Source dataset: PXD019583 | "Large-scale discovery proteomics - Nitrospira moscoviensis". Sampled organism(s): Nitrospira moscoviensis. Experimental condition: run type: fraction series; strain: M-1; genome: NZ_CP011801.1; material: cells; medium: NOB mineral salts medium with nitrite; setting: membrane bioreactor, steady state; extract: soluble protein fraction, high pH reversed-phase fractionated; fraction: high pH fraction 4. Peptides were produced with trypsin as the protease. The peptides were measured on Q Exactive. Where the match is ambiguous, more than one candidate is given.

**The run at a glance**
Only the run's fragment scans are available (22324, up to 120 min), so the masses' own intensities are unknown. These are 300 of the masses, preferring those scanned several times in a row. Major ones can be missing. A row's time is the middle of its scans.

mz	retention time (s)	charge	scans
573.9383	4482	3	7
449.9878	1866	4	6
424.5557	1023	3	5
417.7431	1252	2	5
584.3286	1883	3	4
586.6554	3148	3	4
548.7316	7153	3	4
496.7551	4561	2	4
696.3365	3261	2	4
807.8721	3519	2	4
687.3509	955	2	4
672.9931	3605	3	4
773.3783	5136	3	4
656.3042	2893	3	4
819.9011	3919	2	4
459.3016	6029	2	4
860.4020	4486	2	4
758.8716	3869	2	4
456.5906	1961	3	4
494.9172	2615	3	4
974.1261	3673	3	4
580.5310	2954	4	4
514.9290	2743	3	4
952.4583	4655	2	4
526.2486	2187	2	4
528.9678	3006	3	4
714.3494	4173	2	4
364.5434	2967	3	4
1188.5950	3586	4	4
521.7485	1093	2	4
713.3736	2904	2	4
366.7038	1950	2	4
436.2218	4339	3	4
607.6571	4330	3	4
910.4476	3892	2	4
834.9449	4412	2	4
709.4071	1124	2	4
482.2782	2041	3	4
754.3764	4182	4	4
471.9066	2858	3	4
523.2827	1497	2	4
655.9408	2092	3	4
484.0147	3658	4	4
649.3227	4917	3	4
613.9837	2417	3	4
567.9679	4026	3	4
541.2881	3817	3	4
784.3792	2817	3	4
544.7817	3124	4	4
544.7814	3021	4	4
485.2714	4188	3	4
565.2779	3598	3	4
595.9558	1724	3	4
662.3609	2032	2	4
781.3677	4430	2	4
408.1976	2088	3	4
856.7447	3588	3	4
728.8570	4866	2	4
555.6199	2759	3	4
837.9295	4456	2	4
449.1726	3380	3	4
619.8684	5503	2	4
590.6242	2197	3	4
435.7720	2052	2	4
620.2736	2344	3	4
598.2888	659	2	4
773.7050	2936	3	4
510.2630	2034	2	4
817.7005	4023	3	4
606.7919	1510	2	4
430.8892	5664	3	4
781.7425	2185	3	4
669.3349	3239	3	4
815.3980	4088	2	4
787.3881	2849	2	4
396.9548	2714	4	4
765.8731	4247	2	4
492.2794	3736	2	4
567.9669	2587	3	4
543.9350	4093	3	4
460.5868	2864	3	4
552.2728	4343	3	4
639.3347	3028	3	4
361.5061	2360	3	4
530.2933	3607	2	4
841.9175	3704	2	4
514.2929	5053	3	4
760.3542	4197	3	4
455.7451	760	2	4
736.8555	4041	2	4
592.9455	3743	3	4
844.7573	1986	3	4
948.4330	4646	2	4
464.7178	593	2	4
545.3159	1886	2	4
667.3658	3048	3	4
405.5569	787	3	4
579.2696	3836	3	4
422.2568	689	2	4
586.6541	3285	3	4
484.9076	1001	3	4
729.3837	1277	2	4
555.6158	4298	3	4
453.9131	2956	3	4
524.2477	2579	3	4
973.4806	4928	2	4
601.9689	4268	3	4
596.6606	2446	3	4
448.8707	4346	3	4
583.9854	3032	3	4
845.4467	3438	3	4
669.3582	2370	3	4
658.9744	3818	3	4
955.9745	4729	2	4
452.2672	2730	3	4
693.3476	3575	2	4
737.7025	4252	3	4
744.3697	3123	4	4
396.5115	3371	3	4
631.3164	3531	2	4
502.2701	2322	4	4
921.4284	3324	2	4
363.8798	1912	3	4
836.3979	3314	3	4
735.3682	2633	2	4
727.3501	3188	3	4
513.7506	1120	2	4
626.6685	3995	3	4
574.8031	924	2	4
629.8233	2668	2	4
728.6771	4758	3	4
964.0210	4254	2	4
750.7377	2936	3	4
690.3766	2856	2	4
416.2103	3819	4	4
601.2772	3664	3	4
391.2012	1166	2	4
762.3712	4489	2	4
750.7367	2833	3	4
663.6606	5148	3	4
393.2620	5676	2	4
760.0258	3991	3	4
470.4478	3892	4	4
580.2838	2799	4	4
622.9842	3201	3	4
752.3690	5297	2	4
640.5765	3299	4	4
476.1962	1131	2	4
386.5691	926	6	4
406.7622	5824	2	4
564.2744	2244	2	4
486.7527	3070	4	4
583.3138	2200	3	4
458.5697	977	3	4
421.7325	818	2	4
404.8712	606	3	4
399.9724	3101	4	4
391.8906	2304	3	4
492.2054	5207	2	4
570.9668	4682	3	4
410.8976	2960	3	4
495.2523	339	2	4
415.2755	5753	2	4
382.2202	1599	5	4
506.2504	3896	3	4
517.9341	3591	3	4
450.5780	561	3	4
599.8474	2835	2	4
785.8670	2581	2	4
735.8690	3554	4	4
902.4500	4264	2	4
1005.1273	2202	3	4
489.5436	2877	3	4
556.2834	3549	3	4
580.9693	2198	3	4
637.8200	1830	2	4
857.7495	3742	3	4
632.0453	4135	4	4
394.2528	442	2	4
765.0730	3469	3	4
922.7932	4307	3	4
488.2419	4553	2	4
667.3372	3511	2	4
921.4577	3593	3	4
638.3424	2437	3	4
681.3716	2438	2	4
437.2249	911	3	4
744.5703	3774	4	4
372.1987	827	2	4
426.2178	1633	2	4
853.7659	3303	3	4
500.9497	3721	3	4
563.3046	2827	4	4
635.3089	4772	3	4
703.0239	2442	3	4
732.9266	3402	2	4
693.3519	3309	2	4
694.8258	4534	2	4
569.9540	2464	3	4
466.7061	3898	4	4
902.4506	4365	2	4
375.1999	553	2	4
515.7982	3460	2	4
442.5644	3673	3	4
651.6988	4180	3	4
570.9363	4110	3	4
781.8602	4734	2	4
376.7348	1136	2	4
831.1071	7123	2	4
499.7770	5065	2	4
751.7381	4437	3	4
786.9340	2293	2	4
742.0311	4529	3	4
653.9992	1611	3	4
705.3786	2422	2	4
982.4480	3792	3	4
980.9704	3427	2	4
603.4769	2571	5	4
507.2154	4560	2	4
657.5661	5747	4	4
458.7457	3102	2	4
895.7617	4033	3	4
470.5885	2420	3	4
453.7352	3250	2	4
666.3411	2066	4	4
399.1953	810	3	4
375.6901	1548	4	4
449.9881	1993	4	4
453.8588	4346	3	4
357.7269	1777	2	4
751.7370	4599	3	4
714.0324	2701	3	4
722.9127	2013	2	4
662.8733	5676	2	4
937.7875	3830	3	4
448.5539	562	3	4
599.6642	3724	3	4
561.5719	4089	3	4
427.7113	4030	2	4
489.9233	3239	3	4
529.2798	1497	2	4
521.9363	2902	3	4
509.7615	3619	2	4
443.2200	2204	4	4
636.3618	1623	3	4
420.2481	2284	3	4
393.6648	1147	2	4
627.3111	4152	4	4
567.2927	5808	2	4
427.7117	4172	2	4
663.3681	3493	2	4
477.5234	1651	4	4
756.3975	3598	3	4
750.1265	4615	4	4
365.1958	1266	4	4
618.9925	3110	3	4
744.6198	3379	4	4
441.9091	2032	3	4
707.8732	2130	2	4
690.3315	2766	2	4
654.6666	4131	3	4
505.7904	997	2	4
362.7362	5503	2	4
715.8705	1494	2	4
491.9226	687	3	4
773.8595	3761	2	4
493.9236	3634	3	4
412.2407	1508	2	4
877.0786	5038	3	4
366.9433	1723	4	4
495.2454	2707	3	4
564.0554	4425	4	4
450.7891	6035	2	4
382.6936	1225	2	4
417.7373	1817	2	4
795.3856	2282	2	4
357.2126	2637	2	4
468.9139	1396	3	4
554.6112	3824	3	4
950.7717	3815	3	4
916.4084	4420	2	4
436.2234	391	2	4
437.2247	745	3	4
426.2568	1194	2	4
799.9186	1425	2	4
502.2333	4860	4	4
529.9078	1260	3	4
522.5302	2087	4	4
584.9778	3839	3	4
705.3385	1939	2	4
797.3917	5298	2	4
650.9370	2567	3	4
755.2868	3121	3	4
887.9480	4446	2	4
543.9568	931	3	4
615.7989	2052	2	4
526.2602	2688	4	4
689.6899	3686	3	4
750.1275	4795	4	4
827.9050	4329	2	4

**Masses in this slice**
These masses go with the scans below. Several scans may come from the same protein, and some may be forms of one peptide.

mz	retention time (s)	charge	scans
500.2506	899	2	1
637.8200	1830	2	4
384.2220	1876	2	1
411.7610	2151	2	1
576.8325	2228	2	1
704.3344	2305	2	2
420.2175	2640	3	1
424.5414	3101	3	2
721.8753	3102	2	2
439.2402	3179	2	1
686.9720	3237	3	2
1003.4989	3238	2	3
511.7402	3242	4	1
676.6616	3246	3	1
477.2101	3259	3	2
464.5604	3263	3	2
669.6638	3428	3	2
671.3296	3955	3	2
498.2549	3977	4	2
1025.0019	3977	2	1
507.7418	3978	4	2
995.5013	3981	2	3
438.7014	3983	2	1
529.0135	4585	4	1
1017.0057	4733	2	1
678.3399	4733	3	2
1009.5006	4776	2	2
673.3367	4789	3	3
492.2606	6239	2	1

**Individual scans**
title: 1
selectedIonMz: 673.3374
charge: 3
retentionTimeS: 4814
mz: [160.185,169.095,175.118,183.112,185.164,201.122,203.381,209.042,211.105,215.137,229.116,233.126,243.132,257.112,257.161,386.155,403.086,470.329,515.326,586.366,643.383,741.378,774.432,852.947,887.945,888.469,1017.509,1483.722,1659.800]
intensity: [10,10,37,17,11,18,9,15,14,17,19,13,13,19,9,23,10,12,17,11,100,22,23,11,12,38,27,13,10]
Peak identities:
m/z 175.118: y1 +R
m/z 515.326: y4 +QLV
m/z 586.366: y5 +A
m/z 643.383: y6 +G
m/z 774.432: y7 +M
m/z 888.469: y8 +N
m/z 1017.509: y9 +E
m/z 257.112: b2 +(fo)-EV
m/z 386.155: b3 +E
m/z 741.378: b6 +LKN
m/z 257.161: y2-NH3
m/z 229.116: a2
m/z 215.137: EL-CO internal
m/z 243.132: EL internal
Ranking:
#1 (fo)-EVELKNPYENMGAQLVR	more likely than not, 75%
#2 EVELK(fo)NPYENMGAQLVR	less likely, 10%
The peaks do not settle the modification site.
Protein: Chaperonin GroEL (groEL, A0A0K2G9S5)

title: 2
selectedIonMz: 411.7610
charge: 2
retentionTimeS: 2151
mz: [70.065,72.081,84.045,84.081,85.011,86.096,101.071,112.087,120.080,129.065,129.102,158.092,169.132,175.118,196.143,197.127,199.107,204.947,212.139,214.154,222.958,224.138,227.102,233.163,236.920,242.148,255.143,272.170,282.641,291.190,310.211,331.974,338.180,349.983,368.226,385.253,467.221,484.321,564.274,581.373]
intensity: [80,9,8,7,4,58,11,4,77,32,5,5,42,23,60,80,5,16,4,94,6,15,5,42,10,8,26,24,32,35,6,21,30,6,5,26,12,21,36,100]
Peak identities:
m/z 175.118: y1 +R
m/z 272.170: y2 +P
m/z 385.253: y3 +I
m/z 484.321: y4 +V
m/z 581.373: y5 +P
m/z 291.190: y5 2+
m/z 242.148: b2 +QI
m/z 158.092: y1-NH3
m/z 255.143: y2-NH3
m/z 368.226: y3-NH3
m/z 224.138: b2-H2O
m/z 101.071: a1
m/z 214.154: a2
m/z 169.132: PV-CO internal
m/z 197.127: PV internal
m/z 310.211: IPV internal
m/z 70.065: immonium P
m/z 72.081: immonium V
m/z 84.045: immonium Q-NH3
m/z 86.096: immonium L/I
m/z 112.087: immonium R-NH3
Ranking:
#1 QIPVIPR	almost certain, 99%
Protein: UDP-N-acetylmuramate--L-alanine ligase (murC, A0A0K2G878)

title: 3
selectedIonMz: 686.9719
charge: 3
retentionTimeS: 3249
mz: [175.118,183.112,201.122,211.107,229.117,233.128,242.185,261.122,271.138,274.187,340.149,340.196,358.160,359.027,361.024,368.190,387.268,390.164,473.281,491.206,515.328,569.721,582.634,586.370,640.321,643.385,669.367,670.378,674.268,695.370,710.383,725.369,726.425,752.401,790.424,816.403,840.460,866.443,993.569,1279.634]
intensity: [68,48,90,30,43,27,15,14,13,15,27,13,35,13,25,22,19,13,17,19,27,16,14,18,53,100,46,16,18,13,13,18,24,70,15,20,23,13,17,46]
Peak identities:
m/z 175.118: y1 +R
m/z 274.187: y2 +V
m/z 387.268: y3 +L
m/z 515.328: y4 +Q
m/z 586.370: y5 +A
m/z 643.385: y6 +G
m/z 790.424: y7 +M(ox)
m/z 229.117: b2 +EV
m/z 726.425: y7-CH4SO
m/z 840.460: y8-CH4SO
m/z 816.403: y14-NH3 2+
m/z 211.107: b2-H2O
m/z 569.721: b9-NH3 2+
m/z 201.122: a2
m/z 233.128: PY-CO internal
m/z 242.185: LK internal
m/z 261.122: PY internal
m/z 340.196: KNP internal
m/z 390.164: PYE internal
Ranking:
#1 EVELKNPYENM(ox)GAQLVR with an iron(III) ion in place of three protons (+52.911 Da); the site is not settled	highly likely, 90%
Protein: Chaperonin GroEL (groEL, A0A0K2G9S5)

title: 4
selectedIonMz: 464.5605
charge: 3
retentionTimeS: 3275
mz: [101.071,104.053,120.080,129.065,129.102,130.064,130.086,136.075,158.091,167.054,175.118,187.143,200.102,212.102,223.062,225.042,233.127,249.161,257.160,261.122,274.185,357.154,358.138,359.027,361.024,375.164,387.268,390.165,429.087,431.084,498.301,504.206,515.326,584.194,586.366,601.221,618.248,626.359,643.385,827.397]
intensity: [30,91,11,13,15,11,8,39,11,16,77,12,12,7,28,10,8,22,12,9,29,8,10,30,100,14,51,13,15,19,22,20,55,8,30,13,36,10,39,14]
Compared with scan 3, the neutral mass is about 667.23 Da lighter. Recurring here: scan 3's y1, y2, y3, y4, y5 and y6.
Peak identities:
m/z 175.118: y1 +R
m/z 274.185: y2 +V
m/z 387.268: y3 +L
m/z 515.326: y4 +Q
m/z 586.366: y5 +A
m/z 643.385: y6 +G
m/z 212.102: b2 +NP
m/z 375.164: b3 +Y
m/z 504.206: b4 +E
m/z 618.248: b5 +N
m/z 158.091: y1-NH3
m/z 257.160: y2-NH3
m/z 498.301: y4-NH3
m/z 626.359: y6-NH3
m/z 357.154: b3-H2O
m/z 358.138: b3-NH3
m/z 601.221: b5-NH3
m/z 129.065: GA internal
m/z 200.102: AQ internal
m/z 233.127: PY-CO internal
m/z 261.122: PY internal
m/z 390.165: PYE internal
m/z 101.071: immonium Q
m/z 104.053: immonium M
m/z 136.075: immonium Y
Ranking:
#1 NPYENMGAQLVR	almost certain, 99%
Protein: Chaperonin GroEL (groEL, A0A0K2G9S5)

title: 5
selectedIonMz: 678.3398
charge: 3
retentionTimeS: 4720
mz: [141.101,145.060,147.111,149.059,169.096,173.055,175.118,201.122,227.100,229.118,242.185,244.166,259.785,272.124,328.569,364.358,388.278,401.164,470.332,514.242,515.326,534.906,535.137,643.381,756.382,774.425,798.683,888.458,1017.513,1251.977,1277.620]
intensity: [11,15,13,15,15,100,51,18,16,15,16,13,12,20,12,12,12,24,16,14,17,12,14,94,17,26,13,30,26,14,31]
Relative to scan 4, the neutral mass is about 641.34 Da heavier. Shared peaks include scan 4's y1, y4 and y6.
Peak identities:
m/z 175.118: y1 +R
m/z 515.326: y4 +QLV
m/z 643.381: y6 +GA
m/z 774.425: y7 +M
m/z 888.458: y8 +N
m/z 1017.513: y9 +E
m/z 1277.620: y11 +PY
m/z 173.055: b1 +(carb)-E
m/z 272.124: b2 +V
m/z 401.164: b3 +E
m/z 514.242: b4 +L
m/z 756.382: b6 +KN
m/z 145.060: a1
m/z 201.122: VE-CO internal
m/z 229.118: VE internal
m/z 242.185: LK internal
Ranking:
#1 (carb)-EVELKNPYENMGAQLVR	highly likely, 90%
Protein: Chaperonin GroEL (groEL, A0A0K2G9S5)

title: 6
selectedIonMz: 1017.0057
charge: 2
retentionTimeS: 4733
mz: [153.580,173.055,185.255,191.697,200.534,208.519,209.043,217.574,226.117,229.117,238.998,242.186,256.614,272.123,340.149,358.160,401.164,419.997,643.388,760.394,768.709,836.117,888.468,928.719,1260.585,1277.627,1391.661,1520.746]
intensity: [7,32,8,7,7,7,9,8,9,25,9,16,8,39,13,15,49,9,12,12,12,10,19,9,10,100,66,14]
The same neutral mass as scan 5, in a different charge state and at about the same time. Recurring here: scan 5's b1, b2, b3, y6, y8 and y11.
Peak identities:
m/z 643.388: y6
m/z 888.468: y8 +NM
m/z 1277.627: y11 +PYE
m/z 1391.661: y12 +N
m/z 760.394: y13 2+ +K
m/z 173.055: b1 +(carb)-E
m/z 272.123: b2 +V
m/z 401.164: b3 +E
m/z 1260.585: y11-NH3
m/z 229.117: VE internal
m/z 242.186: LK internal
Ranking:
#1 (carb)-EVELKNPYENMGAQLVR	highly likely, 85%
Protein: Chaperonin GroEL (groEL, A0A0K2G9S5)

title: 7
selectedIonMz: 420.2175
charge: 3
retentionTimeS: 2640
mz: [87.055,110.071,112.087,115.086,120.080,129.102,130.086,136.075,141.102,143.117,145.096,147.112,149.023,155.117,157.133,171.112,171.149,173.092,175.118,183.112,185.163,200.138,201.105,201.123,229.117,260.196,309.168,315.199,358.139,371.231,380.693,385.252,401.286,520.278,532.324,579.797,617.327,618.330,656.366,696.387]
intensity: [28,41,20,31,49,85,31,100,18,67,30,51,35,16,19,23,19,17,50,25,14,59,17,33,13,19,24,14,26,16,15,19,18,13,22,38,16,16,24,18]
Peak identities:
m/z 147.112: y1 +K
m/z 260.196: y2 +I
m/z 520.278: y4 +ME
m/z 617.327: y5 +P
m/z 309.168: y5 2+
m/z 129.102: y1-H2O
m/z 130.086: y1-NH3
m/z 371.231: y3-H2O
m/z 87.055: a1
m/z 200.138: a2
m/z 358.139: PME internal
Ranking:
#1 NITAGANPMEIK	highly likely, 90%
Protein: Chaperonin GroEL (groEL, A0A0K2G9S5)

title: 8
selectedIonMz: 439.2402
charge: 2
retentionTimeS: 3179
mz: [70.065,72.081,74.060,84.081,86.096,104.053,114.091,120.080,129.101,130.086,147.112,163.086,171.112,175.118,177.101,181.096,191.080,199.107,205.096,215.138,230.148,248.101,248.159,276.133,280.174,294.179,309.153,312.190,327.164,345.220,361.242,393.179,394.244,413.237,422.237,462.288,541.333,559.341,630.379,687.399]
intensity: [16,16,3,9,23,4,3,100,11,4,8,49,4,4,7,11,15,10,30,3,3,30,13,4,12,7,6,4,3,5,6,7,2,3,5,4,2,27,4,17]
Peak identities:
m/z 147.112: y1 +K
m/z 248.159: y2 +T
m/z 361.242: y3 +I
m/z 462.288: y4 +T
m/z 559.341: y5 +P
m/z 280.174: y5 2+
m/z 630.379: y6 +A
m/z 687.399: y7 +G
m/z 191.080: b1 +(carb)-F
m/z 248.101: b2 +G
m/z 129.101: y1-H2O
m/z 130.086: y1-NH3
m/z 230.148: y2-H2O
m/z 541.333: y5-H2O
m/z 163.086: a1
m/z 171.112: PT-CO internal
m/z 181.096: PT-H2O internal
m/z 199.107: PT internal
m/z 215.138: TI internal
m/z 294.179: PTI-H2O internal
m/z 312.190: PTI internal
m/z 327.164: GAPT internal
m/z 413.237: PTIT internal
m/z 70.065: immonium P
m/z 74.060: immonium T
m/z 84.081: immonium K-NH3
m/z 86.096: immonium L/I
m/z 120.080: immonium F
Ranking:
#1 (carb)-FGAPTITK	highly likely, 85%
Protein: Chaperonin GroEL (groEL, A0A0K2G9S5)

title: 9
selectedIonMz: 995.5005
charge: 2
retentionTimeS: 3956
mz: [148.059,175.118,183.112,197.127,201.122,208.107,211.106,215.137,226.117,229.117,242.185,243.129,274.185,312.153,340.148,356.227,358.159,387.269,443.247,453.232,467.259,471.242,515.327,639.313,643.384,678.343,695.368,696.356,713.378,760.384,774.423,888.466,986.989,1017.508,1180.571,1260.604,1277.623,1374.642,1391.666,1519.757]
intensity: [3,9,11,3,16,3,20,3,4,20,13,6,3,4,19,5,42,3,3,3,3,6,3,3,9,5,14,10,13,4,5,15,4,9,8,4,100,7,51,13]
Relative to scan 6, the neutral mass is about 43.01 Da lighter. Shared peaks include scan 6's y6, y8, y11, y12 and y13 2+. Moved by the same mass: scan 6's b2 to 229.117, b3 to 358.159.
Peak identities:
m/z 175.118: y1 +R
m/z 274.185: y2 +V
m/z 387.269: y3 +L
m/z 515.327: y4 +Q
m/z 643.384: y6 +GA
m/z 774.423: y7 +M
m/z 888.466: y8 +N
m/z 1017.508: y9 +E
m/z 1180.571: y10 +Y
m/z 1277.623: y11 +P
m/z 639.313: y11 2+
m/z 1391.666: y12 +N
m/z 1519.757: y13 +K
m/z 760.384: y13 2+
m/z 229.117: b2 +EV
m/z 358.159: b3 +E
m/z 471.242: b4 +L
m/z 713.378: b6 +KN
m/z 1260.604: y11-NH3
m/z 1374.642: y12-NH3
m/z 211.106: b2-H2O
m/z 340.148: b3-H2O
m/z 453.232: b4-H2O
m/z 695.368: b6-H2O
m/z 696.356: b6-NH3
m/z 201.122: a2
m/z 443.247: a4
m/z 986.989: prec-NH3 2+
m/z 242.185: LK internal
m/z 356.227: LKN internal
Ranking:
#1 EVELKNPYENMGAQLVR	almost certain, 99%
Protein: Chaperonin GroEL (groEL, A0A0K2G9S5)

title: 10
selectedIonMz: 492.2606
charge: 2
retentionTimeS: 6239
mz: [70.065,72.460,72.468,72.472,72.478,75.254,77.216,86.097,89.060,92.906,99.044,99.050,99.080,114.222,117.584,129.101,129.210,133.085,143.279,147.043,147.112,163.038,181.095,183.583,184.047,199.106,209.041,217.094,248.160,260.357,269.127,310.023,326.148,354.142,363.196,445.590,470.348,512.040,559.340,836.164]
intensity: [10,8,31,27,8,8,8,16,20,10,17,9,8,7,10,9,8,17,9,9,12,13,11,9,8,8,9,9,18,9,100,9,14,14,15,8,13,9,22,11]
Peak identities: no ion series assigned
Ranking: unidentified

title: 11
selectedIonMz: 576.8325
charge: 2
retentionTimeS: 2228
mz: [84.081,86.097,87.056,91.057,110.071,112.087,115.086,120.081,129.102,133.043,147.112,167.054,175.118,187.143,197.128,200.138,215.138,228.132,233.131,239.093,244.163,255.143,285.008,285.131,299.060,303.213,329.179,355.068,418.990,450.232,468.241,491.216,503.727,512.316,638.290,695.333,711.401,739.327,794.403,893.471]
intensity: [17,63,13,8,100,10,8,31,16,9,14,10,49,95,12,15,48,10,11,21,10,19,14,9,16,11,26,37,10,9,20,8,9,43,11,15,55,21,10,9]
Peak identities:
m/z 147.112: y1 +K
m/z 244.163: y2 +P
m/z 711.401: y7
m/z 215.138: b2 +TI
m/z 329.179: b3 +N
m/z 129.102: y1-H2O
m/z 197.128: b2-H2O
m/z 187.143: a2
m/z 468.241: PPTAT internal
m/z 84.081: immonium K-NH3
m/z 86.097: immonium L/I
m/z 87.056: immonium N
Ranking:
#1 TINLPPTATPK	almost certain, 99%
Protein: Vitamin B12-dependent ribonucleotide reductase (nrdZ, A0A0K2GB93)

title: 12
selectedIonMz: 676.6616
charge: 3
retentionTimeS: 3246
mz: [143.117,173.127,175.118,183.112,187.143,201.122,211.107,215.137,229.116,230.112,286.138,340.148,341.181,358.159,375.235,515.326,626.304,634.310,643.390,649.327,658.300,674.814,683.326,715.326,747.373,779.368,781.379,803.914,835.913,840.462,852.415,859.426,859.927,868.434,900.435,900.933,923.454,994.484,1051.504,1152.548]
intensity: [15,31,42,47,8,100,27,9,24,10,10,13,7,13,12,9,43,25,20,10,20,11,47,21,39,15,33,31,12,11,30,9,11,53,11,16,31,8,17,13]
Relative to scan 3, this peptide measures about 30.93 Da lighter. The peaks in common include that scan's b2, y1, y4 and y6.
Peak identities:
m/z 175.118: y1 +R
m/z 515.326: y4 +QLV
m/z 643.390: y6 +GA
m/z 658.300: y11 2+
m/z 715.326: y12 2+ +N
m/z 779.368: y13 2+ +K
m/z 835.913: y14 2+ +L
m/z 900.435: y15 2+ +E
m/z 229.116: b2 +EV
m/z 358.159: b3 +E
m/z 840.462: y8-CH4SO
m/z 626.304: y11-CH4SO 2+
m/z 683.326: y12-CH4SO 2+
m/z 747.373: y13-CH4SO 2+
m/z 803.914: y14-CH4SO 2+
m/z 868.434: y15-CH4SO 2+
m/z 211.107: b2-H2O
m/z 340.148: b3-H2O
m/z 201.122: a2
m/z 900.933: y15 2+ 13C
Ranking:
#1 EVELKNPYENM(ox)GAQLVR and a sodium ion in place of a proton (+21.982 Da), position not fixed by the fragments	highly likely, 90%
Protein: Chaperonin GroEL (groEL, A0A0K2G9S5)

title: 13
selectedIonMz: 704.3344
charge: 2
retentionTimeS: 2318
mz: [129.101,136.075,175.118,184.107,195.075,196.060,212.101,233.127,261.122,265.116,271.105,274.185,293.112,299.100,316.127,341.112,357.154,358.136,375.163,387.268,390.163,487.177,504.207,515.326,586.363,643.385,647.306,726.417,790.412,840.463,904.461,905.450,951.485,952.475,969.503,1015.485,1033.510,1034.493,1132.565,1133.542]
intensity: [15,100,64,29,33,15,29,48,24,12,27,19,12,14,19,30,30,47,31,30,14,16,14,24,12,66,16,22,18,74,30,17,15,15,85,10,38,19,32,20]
Compared with scan 4, the neutral mass is about 15.99 Da heavier. The peaks in common include scan 4's b3, b4, y1, y2, y3, y4, y5 and y6.
Peak identities:
m/z 175.118: y1 +R
m/z 274.185: y2 +V
m/z 387.268: y3 +L
m/z 515.326: y4 +Q
m/z 586.363: y5 +A
m/z 643.385: y6 +G
m/z 790.412: y7 +M(ox)
m/z 904.461: y8 +N
m/z 1033.510: y9 +E
m/z 647.306: y11 2+ +PY
m/z 212.101: b2 +NP
m/z 375.163: b3 +Y
m/z 504.207: b4 +E
m/z 726.417: y7-CH4SO
m/z 840.463: y8-CH4SO
m/z 969.503: y9-CH4SO
m/z 1015.485: y9-H2O
m/z 1132.565: y10-CH4SO
m/z 195.075: b2-NH3
m/z 357.154: b3-H2O
m/z 358.136: b3-NH3
m/z 487.177: b4-NH3
m/z 184.107: a2
m/z 233.127: PY-CO internal
m/z 261.122: PY internal
m/z 265.116: YE-CO internal
m/z 293.112: YE internal
m/z 390.163: PYE internal
m/z 136.075: immonium Y
Ranking:
#1 NPYENM(ox)GAQLVR	almost certain, 99%
Protein: Chaperonin GroEL (groEL, A0A0K2G9S5)

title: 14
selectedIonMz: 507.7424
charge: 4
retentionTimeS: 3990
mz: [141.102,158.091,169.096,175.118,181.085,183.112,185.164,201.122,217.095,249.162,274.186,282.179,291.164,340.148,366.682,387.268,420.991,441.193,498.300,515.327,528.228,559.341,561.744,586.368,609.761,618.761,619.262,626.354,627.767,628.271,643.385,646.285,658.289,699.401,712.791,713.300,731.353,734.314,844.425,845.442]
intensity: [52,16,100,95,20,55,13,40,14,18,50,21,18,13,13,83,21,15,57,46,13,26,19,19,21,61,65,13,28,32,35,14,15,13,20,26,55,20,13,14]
Relative to scan 9, the neutral mass is about 37.95 Da heavier. Recurring here: that scan's y1, y2, y3, y4 and y6. Shifted by that mass, divided by the ion's charge: scan 9's y11 2+ to 658.289.
Peak identities:
m/z 175.118: y1 +R
m/z 274.186: y2 +V
m/z 387.268: y3 +L
m/z 515.327: y4 +Q
m/z 586.368: y5 +A
m/z 643.385: y6 +G
m/z 528.228: y9 2+ +E(ca)NM
m/z 609.761: y10 2+ +Y
m/z 658.289: y11 2+ +P
m/z 627.767: b10 2+
m/z 158.091: y1-NH3
m/z 498.300: y4-NH3
m/z 626.354: y6-NH3
m/z 340.148: b3-H2O
m/z 291.164: b5-H2O 2+
m/z 561.744: b9-H2O 2+
m/z 618.761: b10-H2O 2+
m/z 712.791: b12-H2O 2+
m/z 201.122: a2
m/z 619.262: b10-H2O 2+ 13C
m/z 628.271: b10 2+ 13C
Ranking:
#1 EVELKNPYENMGAQLVR with a calcium ion in place of two protons (+37.947 Da); the site is not settled	highly likely, 90%
Protein: Chaperonin GroEL (groEL, A0A0K2G9S5)

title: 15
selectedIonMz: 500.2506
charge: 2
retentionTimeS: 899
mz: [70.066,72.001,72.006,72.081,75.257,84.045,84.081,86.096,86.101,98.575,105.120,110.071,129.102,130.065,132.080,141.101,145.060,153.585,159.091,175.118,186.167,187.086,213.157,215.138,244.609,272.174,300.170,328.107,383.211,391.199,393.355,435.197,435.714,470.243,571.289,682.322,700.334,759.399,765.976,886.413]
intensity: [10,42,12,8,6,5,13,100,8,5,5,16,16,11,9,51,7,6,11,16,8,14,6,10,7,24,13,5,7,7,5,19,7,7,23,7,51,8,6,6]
Peak identities:
m/z 175.118: y1 +R
m/z 383.211: y3 +HA
m/z 470.243: y4 +S
m/z 571.289: y5 +T
m/z 700.334: y6 +E
m/z 886.413: y7 +W
m/z 300.170: b2 +LW
m/z 682.322: y6-H2O
m/z 435.197: y7-NH3 2+
m/z 272.174: a2
m/z 84.045: immonium E-H2O
m/z 86.096: immonium L/I
m/z 110.071: immonium H
m/z 159.091: immonium W
Ranking:
#1 LWETSHAR	almost certain, 99%
Protein: Putative P-loop guanosine triphosphatase, CobW-like (NITMOv2_3444, A0A0K2GFW2)

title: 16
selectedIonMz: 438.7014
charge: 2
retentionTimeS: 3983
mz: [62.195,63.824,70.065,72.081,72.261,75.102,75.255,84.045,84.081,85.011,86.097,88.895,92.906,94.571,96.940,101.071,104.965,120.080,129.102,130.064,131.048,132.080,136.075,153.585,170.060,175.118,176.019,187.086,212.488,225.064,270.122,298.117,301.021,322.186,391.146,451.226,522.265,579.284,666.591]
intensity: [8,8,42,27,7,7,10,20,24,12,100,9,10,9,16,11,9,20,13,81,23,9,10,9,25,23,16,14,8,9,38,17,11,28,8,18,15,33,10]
Peak identities:
m/z 175.118: y1 +R
m/z 322.186: y2 +F
m/z 451.226: y3 +E
m/z 522.265: y4 +A
m/z 579.284: y5 +G
m/z 298.117: b2 +(pyro)-QW
m/z 84.045: a1
m/z 270.122: a2
m/z 101.071: immonium Q
m/z 120.080: immonium F
Ranking:
#1 (pyro)-QWGAEFR	almost certain, 99%
Protein: UDP-N-acetylmuramate--L-alanine ligase (murC, A0A0K2G878)

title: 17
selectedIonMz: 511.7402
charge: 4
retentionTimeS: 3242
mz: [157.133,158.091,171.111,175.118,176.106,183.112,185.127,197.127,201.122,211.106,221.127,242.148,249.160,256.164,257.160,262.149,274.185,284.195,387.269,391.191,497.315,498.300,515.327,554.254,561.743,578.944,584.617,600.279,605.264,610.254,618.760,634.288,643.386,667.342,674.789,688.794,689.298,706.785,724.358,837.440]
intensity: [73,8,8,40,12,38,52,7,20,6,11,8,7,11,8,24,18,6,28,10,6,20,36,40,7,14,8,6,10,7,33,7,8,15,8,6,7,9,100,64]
Peak identities:
m/z 175.118: y1 +R
m/z 274.185: y2 +V
m/z 387.269: y3 +L
m/z 515.327: y4 +Q
m/z 643.386: y6 +GA
m/z 158.091: y1-NH3
m/z 257.160: y2-NH3
m/z 497.315: y4-H2O
m/z 498.300: y4-NH3
m/z 211.106: b2-H2O
m/z 561.743: b9-H2O 2+
m/z 618.760: b10-H2O 2+
m/z 201.122: a2
Ranking:
#1 EVELKNPYENM(ox)GAQLVR + a calcium ion in place of two protons (+37.947 Da) (site open)	about even, 40%
Protein: Chaperonin GroEL (groEL, A0A0K2G9S5), if the peptide is right

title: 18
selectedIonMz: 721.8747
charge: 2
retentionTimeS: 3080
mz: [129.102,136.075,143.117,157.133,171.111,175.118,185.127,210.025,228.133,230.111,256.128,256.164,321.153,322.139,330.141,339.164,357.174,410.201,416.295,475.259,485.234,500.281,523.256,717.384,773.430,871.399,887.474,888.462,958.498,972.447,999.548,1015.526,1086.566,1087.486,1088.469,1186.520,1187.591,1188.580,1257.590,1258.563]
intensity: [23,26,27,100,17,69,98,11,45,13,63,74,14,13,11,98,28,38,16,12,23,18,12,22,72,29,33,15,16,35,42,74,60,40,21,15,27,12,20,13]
Peak identities:
m/z 175.118: y1 +R
m/z 416.295: y3 +IK
m/z 773.430: y6 +PME
m/z 887.474: y7 +N
m/z 1015.526: y9 +GA
m/z 1086.566: y10 +A
m/z 256.128: b2 +(fo)-NI
m/z 357.174: b3 +T
m/z 485.234: b5 +AG
m/z 339.164: b3-H2O
m/z 410.201: b4-H2O
m/z 228.133: a2
m/z 230.111: TAG internal
Ranking:
#1 (fo)-NITAGANPMEIKR	highly likely, 85%
Protein: Chaperonin GroEL (groEL, A0A0K2G9S5)

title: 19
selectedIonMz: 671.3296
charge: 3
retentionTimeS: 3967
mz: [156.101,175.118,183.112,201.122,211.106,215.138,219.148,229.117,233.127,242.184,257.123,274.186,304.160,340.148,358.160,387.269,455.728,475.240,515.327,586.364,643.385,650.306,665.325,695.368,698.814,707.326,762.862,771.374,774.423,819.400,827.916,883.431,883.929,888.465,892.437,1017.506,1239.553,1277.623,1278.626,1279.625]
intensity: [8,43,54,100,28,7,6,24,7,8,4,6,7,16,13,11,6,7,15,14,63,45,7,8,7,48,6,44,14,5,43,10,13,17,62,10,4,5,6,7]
Against scan 12, this peptide measures about 16.00 Da lighter. Shared peaks include that scan's b2, b3, y1, y4 and y6. Shifted by that mass, divided by the ion's charge: that scan's y11 2+ to 650.306, y12 2+ to 707.326, y13 2+ to 771.374, y14 2+ to 827.916, y15 2+ to 892.437.
Peak identities:
m/z 175.118: y1 +R
m/z 274.186: y2 +V
m/z 387.269: y3 +L
m/z 515.327: y4 +Q
m/z 586.364: y5 +A
m/z 643.385: y6 +G
m/z 774.423: y7 +M
m/z 888.465: y8 +N
m/z 650.306: y11 2+ +PYE(na)
m/z 707.326: y12 2+ +N
m/z 771.374: y13 2+ +K
m/z 827.916: y14 2+ +L
m/z 892.437: y15 2+ +E
m/z 229.117: b2 +EV
m/z 358.160: b3 +E
m/z 698.814: y12-NH3 2+
m/z 762.862: y13-NH3 2+
m/z 819.400: y14-NH3 2+
m/z 883.431: y15-H2O 2+
m/z 883.929: y15-NH3 2+
m/z 211.106: b2-H2O
m/z 340.148: b3-H2O
m/z 695.368: b6-H2O
m/z 201.122: a2
m/z 665.325: prec-H2O 3+
m/z 242.184: LK internal
m/z 257.123: GAQ internal
Ranking:
#1 EVELKNPYENMGAQLVR, carrying a sodium ion in place of a proton (+21.982 Da) at an undetermined site	highly likely, 90%
Protein: Chaperonin GroEL (groEL, A0A0K2G9S5)

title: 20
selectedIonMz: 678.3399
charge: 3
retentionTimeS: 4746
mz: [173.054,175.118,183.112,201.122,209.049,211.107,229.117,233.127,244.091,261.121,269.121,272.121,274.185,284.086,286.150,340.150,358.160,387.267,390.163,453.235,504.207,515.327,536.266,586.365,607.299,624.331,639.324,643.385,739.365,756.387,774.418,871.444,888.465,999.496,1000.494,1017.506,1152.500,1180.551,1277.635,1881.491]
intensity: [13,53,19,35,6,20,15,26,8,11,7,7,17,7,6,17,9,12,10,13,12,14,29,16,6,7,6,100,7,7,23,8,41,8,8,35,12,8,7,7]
Same precursor as scan 5 and at about the same time. A modification may sit on another residue here, which would move the fragments between the two sites. Recurring here: that scan's b6, y1, y4, y6, y7, y8, y9 and y11.
Peak identities:
m/z 175.118: y1 +R
m/z 274.185: y2 +V
m/z 387.267: y3 +L
m/z 515.327: y4 +Q
m/z 586.365: y5 +A
m/z 643.385: y6 +G
m/z 774.418: y7 +M
m/z 888.465: y8 +N
m/z 1017.506: y9 +E
m/z 1277.635: y11 +PY
m/z 639.324: y11 2+
m/z 229.117: b2 +EV
m/z 358.160: b3 +E
m/z 756.387: b6 +LK(carb)N
m/z 871.444: y8-NH3
m/z 999.496: y9-H2O
m/z 1000.494: y9-NH3
m/z 211.107: b2-H2O
m/z 340.150: b3-H2O
m/z 453.235: b4-H2O
m/z 624.331: b5-H2O
m/z 739.365: b6-NH3
m/z 201.122: a2
m/z 233.127: PY-CO internal
m/z 244.091: EN internal
m/z 261.121: PY internal
m/z 286.150: K(carb)N internal
m/z 390.163: PYE internal
m/z 504.207: NPYE internal
Ranking:
#1 EVELK(carb)NPYENMGAQLVR	more likely than not, 70%
Protein: Chaperonin GroEL (groEL, A0A0K2G9S5), if the peptide is right

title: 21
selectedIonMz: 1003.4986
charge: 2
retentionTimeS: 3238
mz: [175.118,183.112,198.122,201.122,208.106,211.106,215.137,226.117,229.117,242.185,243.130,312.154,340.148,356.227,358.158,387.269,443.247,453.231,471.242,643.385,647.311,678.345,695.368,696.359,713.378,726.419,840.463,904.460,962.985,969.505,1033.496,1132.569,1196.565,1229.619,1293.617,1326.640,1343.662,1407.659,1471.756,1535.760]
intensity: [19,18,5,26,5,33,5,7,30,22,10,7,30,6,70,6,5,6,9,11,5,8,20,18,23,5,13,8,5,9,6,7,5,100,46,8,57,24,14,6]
Compared with scan 9, this peptide measures about 16.00 Da heavier. The peaks in common include scan 9's b2, b3, b4, b6, y1, y3 and y6. Moved by the same mass, divided by the ion's charge: that scan's y8 to 904.460, y9 to 1033.496, y10 to 1196.565, y11 to 1293.617, y11 2+ to 647.311.
Peak identities:
m/z 175.118: y1 +R
m/z 387.269: y3 +LV
m/z 643.385: y6 +GAQ
m/z 904.460: y8 +NM(ox)
m/z 1033.496: y9 +E
m/z 1196.565: y10 +Y
m/z 1293.617: y11 +P
m/z 647.311: y11 2+
m/z 1407.659: y12 +N
m/z 1535.760: y13 +K
m/z 229.117: b2 +EV
m/z 358.158: b3 +E
m/z 471.242: b4 +L
m/z 713.378: b6 +KN
m/z 726.419: y7-CH4SO
m/z 840.463: y8-CH4SO
m/z 969.505: y9-CH4SO
m/z 1132.569: y10-CH4SO
m/z 1229.619: y11-CH4SO
m/z 1343.662: y12-CH4SO
m/z 1471.756: y13-CH4SO
m/z 211.106: b2-H2O
m/z 340.148: b3-H2O
m/z 453.231: b4-H2O
m/z 695.368: b6-H2O
m/z 201.122: a2
m/z 443.247: a4
m/z 242.185: LK internal
m/z 356.227: LKN internal
Ranking:
#1 EVELKNPYENM(ox)GAQLVR	almost certain, 99%
Protein: Chaperonin GroEL (groEL, A0A0K2G9S5)

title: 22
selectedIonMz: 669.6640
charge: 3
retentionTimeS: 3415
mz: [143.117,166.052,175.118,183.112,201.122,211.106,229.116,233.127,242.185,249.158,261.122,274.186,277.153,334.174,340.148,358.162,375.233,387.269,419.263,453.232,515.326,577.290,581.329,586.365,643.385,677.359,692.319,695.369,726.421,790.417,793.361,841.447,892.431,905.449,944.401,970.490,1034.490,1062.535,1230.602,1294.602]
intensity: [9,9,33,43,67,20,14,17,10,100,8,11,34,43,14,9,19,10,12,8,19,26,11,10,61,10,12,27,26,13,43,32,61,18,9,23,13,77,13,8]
Compared with scan 21, the neutral mass is about 0.99 Da heavier. Shared peaks include scan 21's b2, b3, y1, y3 and y6. Shifted by that mass: scan 21's y8 to 905.449, y9 to 1034.490, y11 to 1294.602.
Peak identities:
m/z 175.118: y1 +R
m/z 274.186: y2 +V
m/z 387.269: y3 +L
m/z 515.326: y4 +Q
m/z 586.365: y5 +A
m/z 643.385: y6 +G
m/z 790.417: y7 +M(ox)
m/z 905.449: y8 +N(deam)
m/z 453.232: y8 2+
m/z 1034.490: y9 +E
m/z 1294.602: y11 +PY
m/z 229.116: b2 +EV
m/z 358.162: b3 +E
m/z 726.421: y7-CH4SO
m/z 841.447: y8-CH4SO
m/z 970.490: y9-CH4SO
m/z 1230.602: y11-CH4SO
m/z 211.106: b2-H2O
m/z 340.148: b3-H2O
m/z 581.329: b5-H2O
m/z 695.369: b6-H2O
m/z 201.122: a2
Ranking:
#1 EVELKNPYEN(deam)M(ox)GAQLVR	almost certain, 99%
Protein: Chaperonin GroEL (groEL, A0A0K2G9S5)

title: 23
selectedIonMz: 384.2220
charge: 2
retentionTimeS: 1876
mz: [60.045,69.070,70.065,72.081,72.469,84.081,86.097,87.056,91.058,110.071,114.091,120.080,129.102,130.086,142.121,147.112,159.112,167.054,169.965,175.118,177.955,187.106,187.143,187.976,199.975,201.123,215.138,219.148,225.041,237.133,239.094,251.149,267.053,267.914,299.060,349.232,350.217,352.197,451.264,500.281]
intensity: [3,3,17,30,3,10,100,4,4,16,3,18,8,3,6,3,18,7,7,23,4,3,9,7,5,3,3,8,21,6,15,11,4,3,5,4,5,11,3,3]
Peak identities:
m/z 175.118: y1 +R
m/z 500.281: y4 +PLD
m/z 70.065: immonium P
m/z 86.097: immonium L/I
Ranking:
#1 LPGPLDR	more likely than not, 75%
Protein: Putative P-loop guanosine triphosphatase, CobW-like (NITMOv2_3444, A0A0K2GFW2), if the peptide is right

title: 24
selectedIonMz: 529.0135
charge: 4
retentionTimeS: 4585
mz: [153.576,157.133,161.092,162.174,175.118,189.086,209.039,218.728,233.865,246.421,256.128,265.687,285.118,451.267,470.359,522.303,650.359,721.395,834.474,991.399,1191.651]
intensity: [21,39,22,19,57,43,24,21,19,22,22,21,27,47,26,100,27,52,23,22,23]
Peak identities:
m/z 175.118: y1 +R
m/z 451.267: y3 +IY
m/z 522.303: y4 +A
m/z 650.359: y5 +Q
m/z 721.395: y6 +A
m/z 834.474: y7 +L
m/z 189.086: b2 +TS
m/z 161.092: a2
Ranking:
#1 TSDTAGDGTTTATVLAQAIYR	highly likely, 90%
Protein: Chaperonin GroEL (groEL, A0A0K2G9S5)

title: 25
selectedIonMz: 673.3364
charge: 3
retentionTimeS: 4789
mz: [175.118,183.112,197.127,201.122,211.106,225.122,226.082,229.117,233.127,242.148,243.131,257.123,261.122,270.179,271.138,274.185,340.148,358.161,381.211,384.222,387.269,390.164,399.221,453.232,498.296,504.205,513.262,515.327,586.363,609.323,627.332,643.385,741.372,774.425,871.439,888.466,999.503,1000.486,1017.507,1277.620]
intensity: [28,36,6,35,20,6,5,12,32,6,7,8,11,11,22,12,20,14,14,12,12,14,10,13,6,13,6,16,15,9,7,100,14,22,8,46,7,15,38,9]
Relative to scan 9, this peptide measures about 28.00 Da heavier. Recurring here: that scan's y2, y3, y4, y6, y7, y8, y9 and y11. Moved by the same mass: that scan's b6 to 741.372.
Peak identities:
m/z 175.118: y1 +R
m/z 274.185: y2 +V
m/z 387.269: y3 +L
m/z 515.327: y4 +Q
m/z 586.363: y5 +A
m/z 643.385: y6 +G
m/z 774.425: y7 +M
m/z 888.466: y8 +N
m/z 1017.507: y9 +E
m/z 1277.620: y11 +PY
m/z 229.117: b2 +EV
m/z 358.161: b3 +E
m/z 627.332: b5 +LK(fo)
m/z 741.372: b6 +N
m/z 498.296: y4-NH3
m/z 871.439: y8-NH3
m/z 999.503: y9-H2O
m/z 1000.486: y9-NH3
m/z 211.106: b2-H2O
m/z 340.148: b3-H2O
m/z 453.232: b4-H2O
m/z 609.323: b5-H2O
m/z 201.122: a2
m/z 225.122: EL-H2O internal
m/z 233.127: PY-CO internal
m/z 242.148: QL internal
m/z 243.131: EL internal
m/z 257.123: GAQ internal
m/z 261.122: PY internal
m/z 270.179: LK(fo) internal
m/z 271.138: K(fo)N internal
m/z 381.211: ELK(fo)-H2O internal
m/z 384.222: LK(fo)N internal
m/z 390.164: PYE internal
m/z 399.221: ELK(fo) internal
m/z 504.205: NPYE internal
m/z 513.262: ELK(fo)N internal
Ranking:
#1 EVELK(fo)NPYENMGAQLVR	highly likely, 90%
Protein: Chaperonin GroEL (groEL, A0A0K2G9S5)

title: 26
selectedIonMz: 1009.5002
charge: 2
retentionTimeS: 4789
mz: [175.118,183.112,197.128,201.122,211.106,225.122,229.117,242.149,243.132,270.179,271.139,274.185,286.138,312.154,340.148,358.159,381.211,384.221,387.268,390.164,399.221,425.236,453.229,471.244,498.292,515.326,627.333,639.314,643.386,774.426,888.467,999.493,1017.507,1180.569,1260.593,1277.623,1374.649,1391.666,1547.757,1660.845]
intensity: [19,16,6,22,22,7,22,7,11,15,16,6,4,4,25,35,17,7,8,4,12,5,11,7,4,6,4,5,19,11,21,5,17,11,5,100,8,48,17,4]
The same neutral mass as scan 25, in a different charge state and at about the same time. Shared peaks include scan 25's y2, y3, y4, y6, y7, y8, y9 and y11.
Peak identities:
m/z 175.118: y1 +R
m/z 274.185: y2 +V
m/z 387.268: y3 +L
m/z 515.326: y4 +Q
m/z 643.386: y6 +GA
m/z 774.426: y7 +M
m/z 888.467: y8 +N
m/z 1017.507: y9 +E
m/z 1180.569: y10 +Y
m/z 1277.623: y11 +P
m/z 639.314: y11 2+
m/z 1391.666: y12 +N
m/z 1547.757: y13 +K(fo)
m/z 1660.845: y14 +L
m/z 229.117: b2 +EV
m/z 358.159: b3 +E
m/z 471.244: b4 +L
m/z 627.333: b5 +K(fo)
m/z 999.493: y9-H2O
m/z 1260.593: y11-NH3
m/z 1374.649: y12-NH3
m/z 211.106: b2-H2O
m/z 340.148: b3-H2O
m/z 453.229: b4-H2O
m/z 201.122: a2
m/z 225.122: EL-H2O internal
m/z 242.149: QL internal
m/z 243.132: EL internal
m/z 270.179: LK(fo) internal
m/z 271.139: K(fo)N internal
m/z 381.211: ELK(fo)-H2O internal
m/z 384.221: LK(fo)N internal
m/z 390.164: PYE internal
m/z 399.221: ELK(fo) internal
m/z 498.292: VELK(fo) internal
Ranking:
#1 EVELK(fo)NPYENMGAQLVR	highly likely, 90%
Protein: Chaperonin GroEL (groEL, A0A0K2G9S5)

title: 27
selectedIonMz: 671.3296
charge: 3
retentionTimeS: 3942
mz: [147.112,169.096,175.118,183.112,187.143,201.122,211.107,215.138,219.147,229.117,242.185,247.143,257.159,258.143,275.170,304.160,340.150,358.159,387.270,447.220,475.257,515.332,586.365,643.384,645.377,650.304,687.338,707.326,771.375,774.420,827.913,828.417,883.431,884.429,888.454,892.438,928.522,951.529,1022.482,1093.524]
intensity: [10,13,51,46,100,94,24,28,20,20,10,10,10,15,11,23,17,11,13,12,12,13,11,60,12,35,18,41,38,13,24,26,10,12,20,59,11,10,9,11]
Same precursor as scan 19 and at about the same time. Recurring here: that scan's y5, y6, y7, y11 2+, y12 2+, y13 2+, y14 2+ and y15 2+.
Peak identities:
m/z 175.118: y1 +R
m/z 387.270: y3 +LV
m/z 515.332: y4 +Q
m/z 586.365: y5 +A
m/z 643.384: y6 +G
m/z 774.420: y7 +M
m/z 650.304: y11 2+
m/z 707.326: y12 2+ +N
m/z 771.375: y13 2+ +K
m/z 827.913: y14 2+ +L
m/z 892.438: y15 2+ +E
m/z 229.117: b2 +EV
m/z 358.159: b3 +E
m/z 257.159: y2-NH3
m/z 883.431: y15-H2O 2+
m/z 211.107: b2-H2O
m/z 340.150: b3-H2O
m/z 201.122: a2
m/z 242.185: LK internal
m/z 828.417: y14 2+ 13C
Ranking:
#1 EVELKNPYENMGAQLVR with a sodium ion in place of a proton (+21.982 Da) (unlocalised)	highly likely, 90%
Protein: Chaperonin GroEL (groEL, A0A0K2G9S5)

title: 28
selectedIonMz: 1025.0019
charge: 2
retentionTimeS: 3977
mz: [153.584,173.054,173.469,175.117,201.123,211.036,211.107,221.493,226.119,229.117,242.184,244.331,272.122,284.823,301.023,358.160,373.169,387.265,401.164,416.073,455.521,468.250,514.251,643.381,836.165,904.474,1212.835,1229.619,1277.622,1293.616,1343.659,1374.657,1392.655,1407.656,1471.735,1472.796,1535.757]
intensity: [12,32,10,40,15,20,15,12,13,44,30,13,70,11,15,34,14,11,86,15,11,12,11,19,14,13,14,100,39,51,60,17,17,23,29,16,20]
Compared with scan 5, the neutral mass is about 15.99 Da heavier. Shared peaks include that scan's b1, b2, b3, b4, y1 and y6. Moved by the same mass: that scan's y11 to 1293.616.
Peak identities:
m/z 175.117: y1 +R
m/z 387.265: y3 +LV
m/z 643.381: y6 +GAQ
m/z 1293.616: y11
m/z 1407.656: y12 +N
m/z 1535.757: y13 +K
m/z 173.054: b1 +(carb)-E
m/z 272.122: b2 +V
m/z 401.164: b3 +E
m/z 514.251: b4 +L
m/z 1229.619: y11-CH4SO
m/z 1343.659: y12-CH4SO
m/z 373.169: a3
Ranking:
#1 (carb)-EVELKNPYENM(ox)GAQLVR	highly likely, 85%
Protein: Chaperonin GroEL (groEL, A0A0K2G9S5)

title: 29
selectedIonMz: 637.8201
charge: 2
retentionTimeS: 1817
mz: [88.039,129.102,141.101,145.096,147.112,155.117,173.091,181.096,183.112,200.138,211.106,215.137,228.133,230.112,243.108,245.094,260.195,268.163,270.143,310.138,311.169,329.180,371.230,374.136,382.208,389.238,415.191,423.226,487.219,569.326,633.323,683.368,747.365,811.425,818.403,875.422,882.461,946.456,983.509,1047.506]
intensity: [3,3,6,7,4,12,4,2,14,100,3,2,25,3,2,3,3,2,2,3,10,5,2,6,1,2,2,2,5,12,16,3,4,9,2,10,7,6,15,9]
Relative to scan 7, the neutral mass is about 15.99 Da heavier. Shared peaks include scan 7's y1 and y2. Moved by the same mass: scan 7's y5 to 633.323.
Peak identities:
m/z 147.112: y1 +K
m/z 260.195: y2 +I
m/z 389.238: y3 +E
m/z 633.323: y5 +PM(ox)
m/z 747.365: y6 +N
m/z 818.403: y7 +A
m/z 875.422: y8 +G
m/z 946.456: y9 +A
m/z 1047.506: y10 +T
m/z 228.133: b2 +NI
m/z 329.180: b3 +T
m/z 129.102: y1-H2O
m/z 371.230: y3-H2O
m/z 569.326: y5-CH4SO
m/z 683.368: y6-CH4SO
m/z 811.425: y8-CH4SO
m/z 882.461: y9-CH4SO
m/z 983.509: y10-CH4SO
m/z 211.106: b2-NH3
m/z 311.169: b3-H2O
m/z 382.208: b4-H2O
m/z 200.138: a2
m/z 145.096: TA-CO internal
m/z 173.091: TA internal
m/z 215.137: IT internal
m/z 230.112: TAG internal
m/z 243.108: GAN internal
m/z 245.094: PM(ox) internal
m/z 374.136: PM(ox)E internal
m/z 487.219: PM(ox)EI internal
Ranking:
#1 NITAGANPM(ox)EIK	almost certain, 99%
Protein: Chaperonin GroEL (groEL, A0A0K2G9S5)

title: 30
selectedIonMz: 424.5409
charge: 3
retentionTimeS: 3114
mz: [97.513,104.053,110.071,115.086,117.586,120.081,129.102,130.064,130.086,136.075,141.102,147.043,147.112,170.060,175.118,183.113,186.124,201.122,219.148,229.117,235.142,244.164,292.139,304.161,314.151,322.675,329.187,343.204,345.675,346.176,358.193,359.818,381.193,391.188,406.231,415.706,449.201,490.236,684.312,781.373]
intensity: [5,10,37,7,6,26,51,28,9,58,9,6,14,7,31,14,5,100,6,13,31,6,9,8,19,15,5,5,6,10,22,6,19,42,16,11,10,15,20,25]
Peak identities:
m/z 175.118: y1 +R
m/z 304.161: y2 +E
m/z 490.236: y3 +W
m/z 314.151: y4 2+ +H
m/z 684.312: y5 +G
m/z 781.373: y6 +P
m/z 391.188: y6 2+
m/z 229.117: b2 +DL
m/z 201.122: a2
m/z 292.139: PGH internal
m/z 110.071: immonium H
m/z 136.075: immonium Y
Ranking:
#1 DLYVPGHWER	almost certain, 99%
Protein: Putative P-loop guanosine triphosphatase, CobW-like (NITMOv2_3444, A0A0K2GFW2)

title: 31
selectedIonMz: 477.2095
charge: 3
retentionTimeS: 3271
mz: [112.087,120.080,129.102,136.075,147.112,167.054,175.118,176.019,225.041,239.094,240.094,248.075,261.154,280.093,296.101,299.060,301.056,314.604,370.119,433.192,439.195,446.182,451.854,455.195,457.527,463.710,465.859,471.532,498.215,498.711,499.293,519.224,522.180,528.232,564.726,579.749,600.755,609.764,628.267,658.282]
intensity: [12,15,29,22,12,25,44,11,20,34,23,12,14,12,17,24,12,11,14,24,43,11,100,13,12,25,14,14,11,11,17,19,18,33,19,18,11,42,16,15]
Peak identities:
m/z 175.118: y1 +R
m/z 528.232: y9 2+
m/z 609.764: y10 2+ +Y
m/z 658.282: y11 2+ +P
m/z 439.195: y11 3+
m/z 519.224: y9-H2O 2+
m/z 600.755: y10-H2O 2+
m/z 471.532: prec-NH3 3+
m/z 112.087: immonium R-NH3
m/z 136.075: immonium Y
Ranking:
#1 NPYENMGAQLVR, carrying a calcium ion in place of two protons (+37.947 Da) at an undetermined site	less likely, 30%
Protein: Chaperonin GroEL (groEL, A0A0K2G9S5), if the peptide is right

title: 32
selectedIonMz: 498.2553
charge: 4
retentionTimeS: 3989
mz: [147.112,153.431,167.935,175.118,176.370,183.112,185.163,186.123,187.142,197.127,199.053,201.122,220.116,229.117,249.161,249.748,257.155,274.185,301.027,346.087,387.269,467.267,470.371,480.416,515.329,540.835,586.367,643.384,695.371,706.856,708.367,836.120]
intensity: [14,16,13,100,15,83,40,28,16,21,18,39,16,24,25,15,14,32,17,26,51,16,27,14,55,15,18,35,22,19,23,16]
The same neutral mass as scan 9, at another charge. Recurring here: scan 9's b2, y1, y2, y3, y4 and y6.
Peak identities:
m/z 175.118: y1 +R
m/z 274.185: y2 +V
m/z 387.269: y3 +L
m/z 515.329: y4 +Q
m/z 586.367: y5 +A
m/z 643.384: y6 +G
m/z 229.117: b2 +EV
m/z 695.371: b6-H2O
m/z 201.122: a2
Ranking:
#1 EVELKNPYENMGAQLVR	highly likely, 90%
Protein: Chaperonin GroEL (groEL, A0A0K2G9S5)

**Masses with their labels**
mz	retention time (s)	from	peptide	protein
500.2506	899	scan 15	LWETSHAR	Putative P-loop guanosine triphosphatase, CobW-like (A0A0K2GFW2)
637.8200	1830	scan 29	NITAGANPM(ox)EIK	groEL
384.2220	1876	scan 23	LPGPLDR (uncertain)	Putative P-loop guanosine triphosphatase, CobW-like (A0A0K2GFW2), if the peptide is right
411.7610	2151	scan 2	QIPVIPR	murC
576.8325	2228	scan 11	TINLPPTATPK	nrdZ
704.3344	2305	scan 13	NPYENM(ox)GAQLVR	groEL
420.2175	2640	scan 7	NITAGANPMEIK	groEL
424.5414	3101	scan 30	DLYVPGHWER	Putative P-loop guanosine triphosphatase, CobW-like (A0A0K2GFW2)
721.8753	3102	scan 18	(fo)-NITAGANPMEIKR	groEL
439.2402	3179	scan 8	(carb)-FGAPTITK	groEL
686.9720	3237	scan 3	EVELKNPYENM(ox)GAQLVR with an iron(III) ion in place of three protons (+52.911 Da) (unlocalised)	groEL
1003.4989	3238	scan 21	EVELKNPYENM(ox)GAQLVR	groEL
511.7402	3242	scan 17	EVELKNPYENM(ox)GAQLVR, carrying a calcium ion in place of two protons (+37.947 Da) at an undetermined site (only a guess)	groEL, if the peptide is right
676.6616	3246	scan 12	EVELKNPYENM(ox)GAQLVR + a sodium ion in place of a proton (+21.982 Da) (site open)	groEL
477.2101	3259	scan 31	NPYENMGAQLVR + a calcium ion in place of two protons (+37.947 Da) (site open) (only a guess)	groEL, if the peptide is right
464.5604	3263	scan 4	NPYENMGAQLVR	groEL
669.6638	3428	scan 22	EVELKNPYEN(deam)M(ox)GAQLVR	groEL
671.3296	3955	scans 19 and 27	EVELKNPYENMGAQLVR with a sodium ion in place of a proton (+21.982 Da); the site is not settled	groEL
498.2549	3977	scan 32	EVELKNPYENMGAQLVR	groEL
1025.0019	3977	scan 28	(carb)-EVELKNPYENM(ox)GAQLVR	groEL
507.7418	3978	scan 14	EVELKNPYENMGAQLVR with a calcium ion in place of two protons (+37.947 Da); the site is not settled	groEL
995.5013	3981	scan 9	EVELKNPYENMGAQLVR	groEL
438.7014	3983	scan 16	(pyro)-QWGAEFR	murC
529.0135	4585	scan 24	TSDTAGDGTTTATVLAQAIYR	groEL
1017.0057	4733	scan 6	(carb)-EVELKNPYENMGAQLVR	groEL
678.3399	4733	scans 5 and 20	(carb)-EVELKNPYENMGAQLVR	groEL
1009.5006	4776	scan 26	EVELK(fo)NPYENMGAQLVR	groEL
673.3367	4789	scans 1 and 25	EVELK(fo)NPYENMGAQLVR	groEL
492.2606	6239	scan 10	unassigned	-

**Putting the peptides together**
- Scans 1, 3, 4, 5, 6, 7, 8, 9, 12, 13, 14, 18, 19, 21, 22, 24, 25, 26, 27, 28, 29 and 32: 6 peptides of Chaperonin GroEL (groEL, A0A0K2G9S5). These scans cover residues 43-50, 58-74, 80-100 and 105-117 of its 545 residues. Scans 17, 20 and 31 may belong here too.
- Scans 2 and 16: 2 peptides of UDP-N-acetylmuramate--L-alanine ligase (murC, A0A0K2G878). These scans cover residues 124-130 and 292-298 of its 499 residues.
- Scans 15 and 30: 2 peptides of Putative P-loop guanosine triphosphatase, CobW-like (NITMOv2_3444, A0A0K2GFW2). These scans cover residues 156-165 and 179-186 of its 323 residues. Scan 23 may belong here too.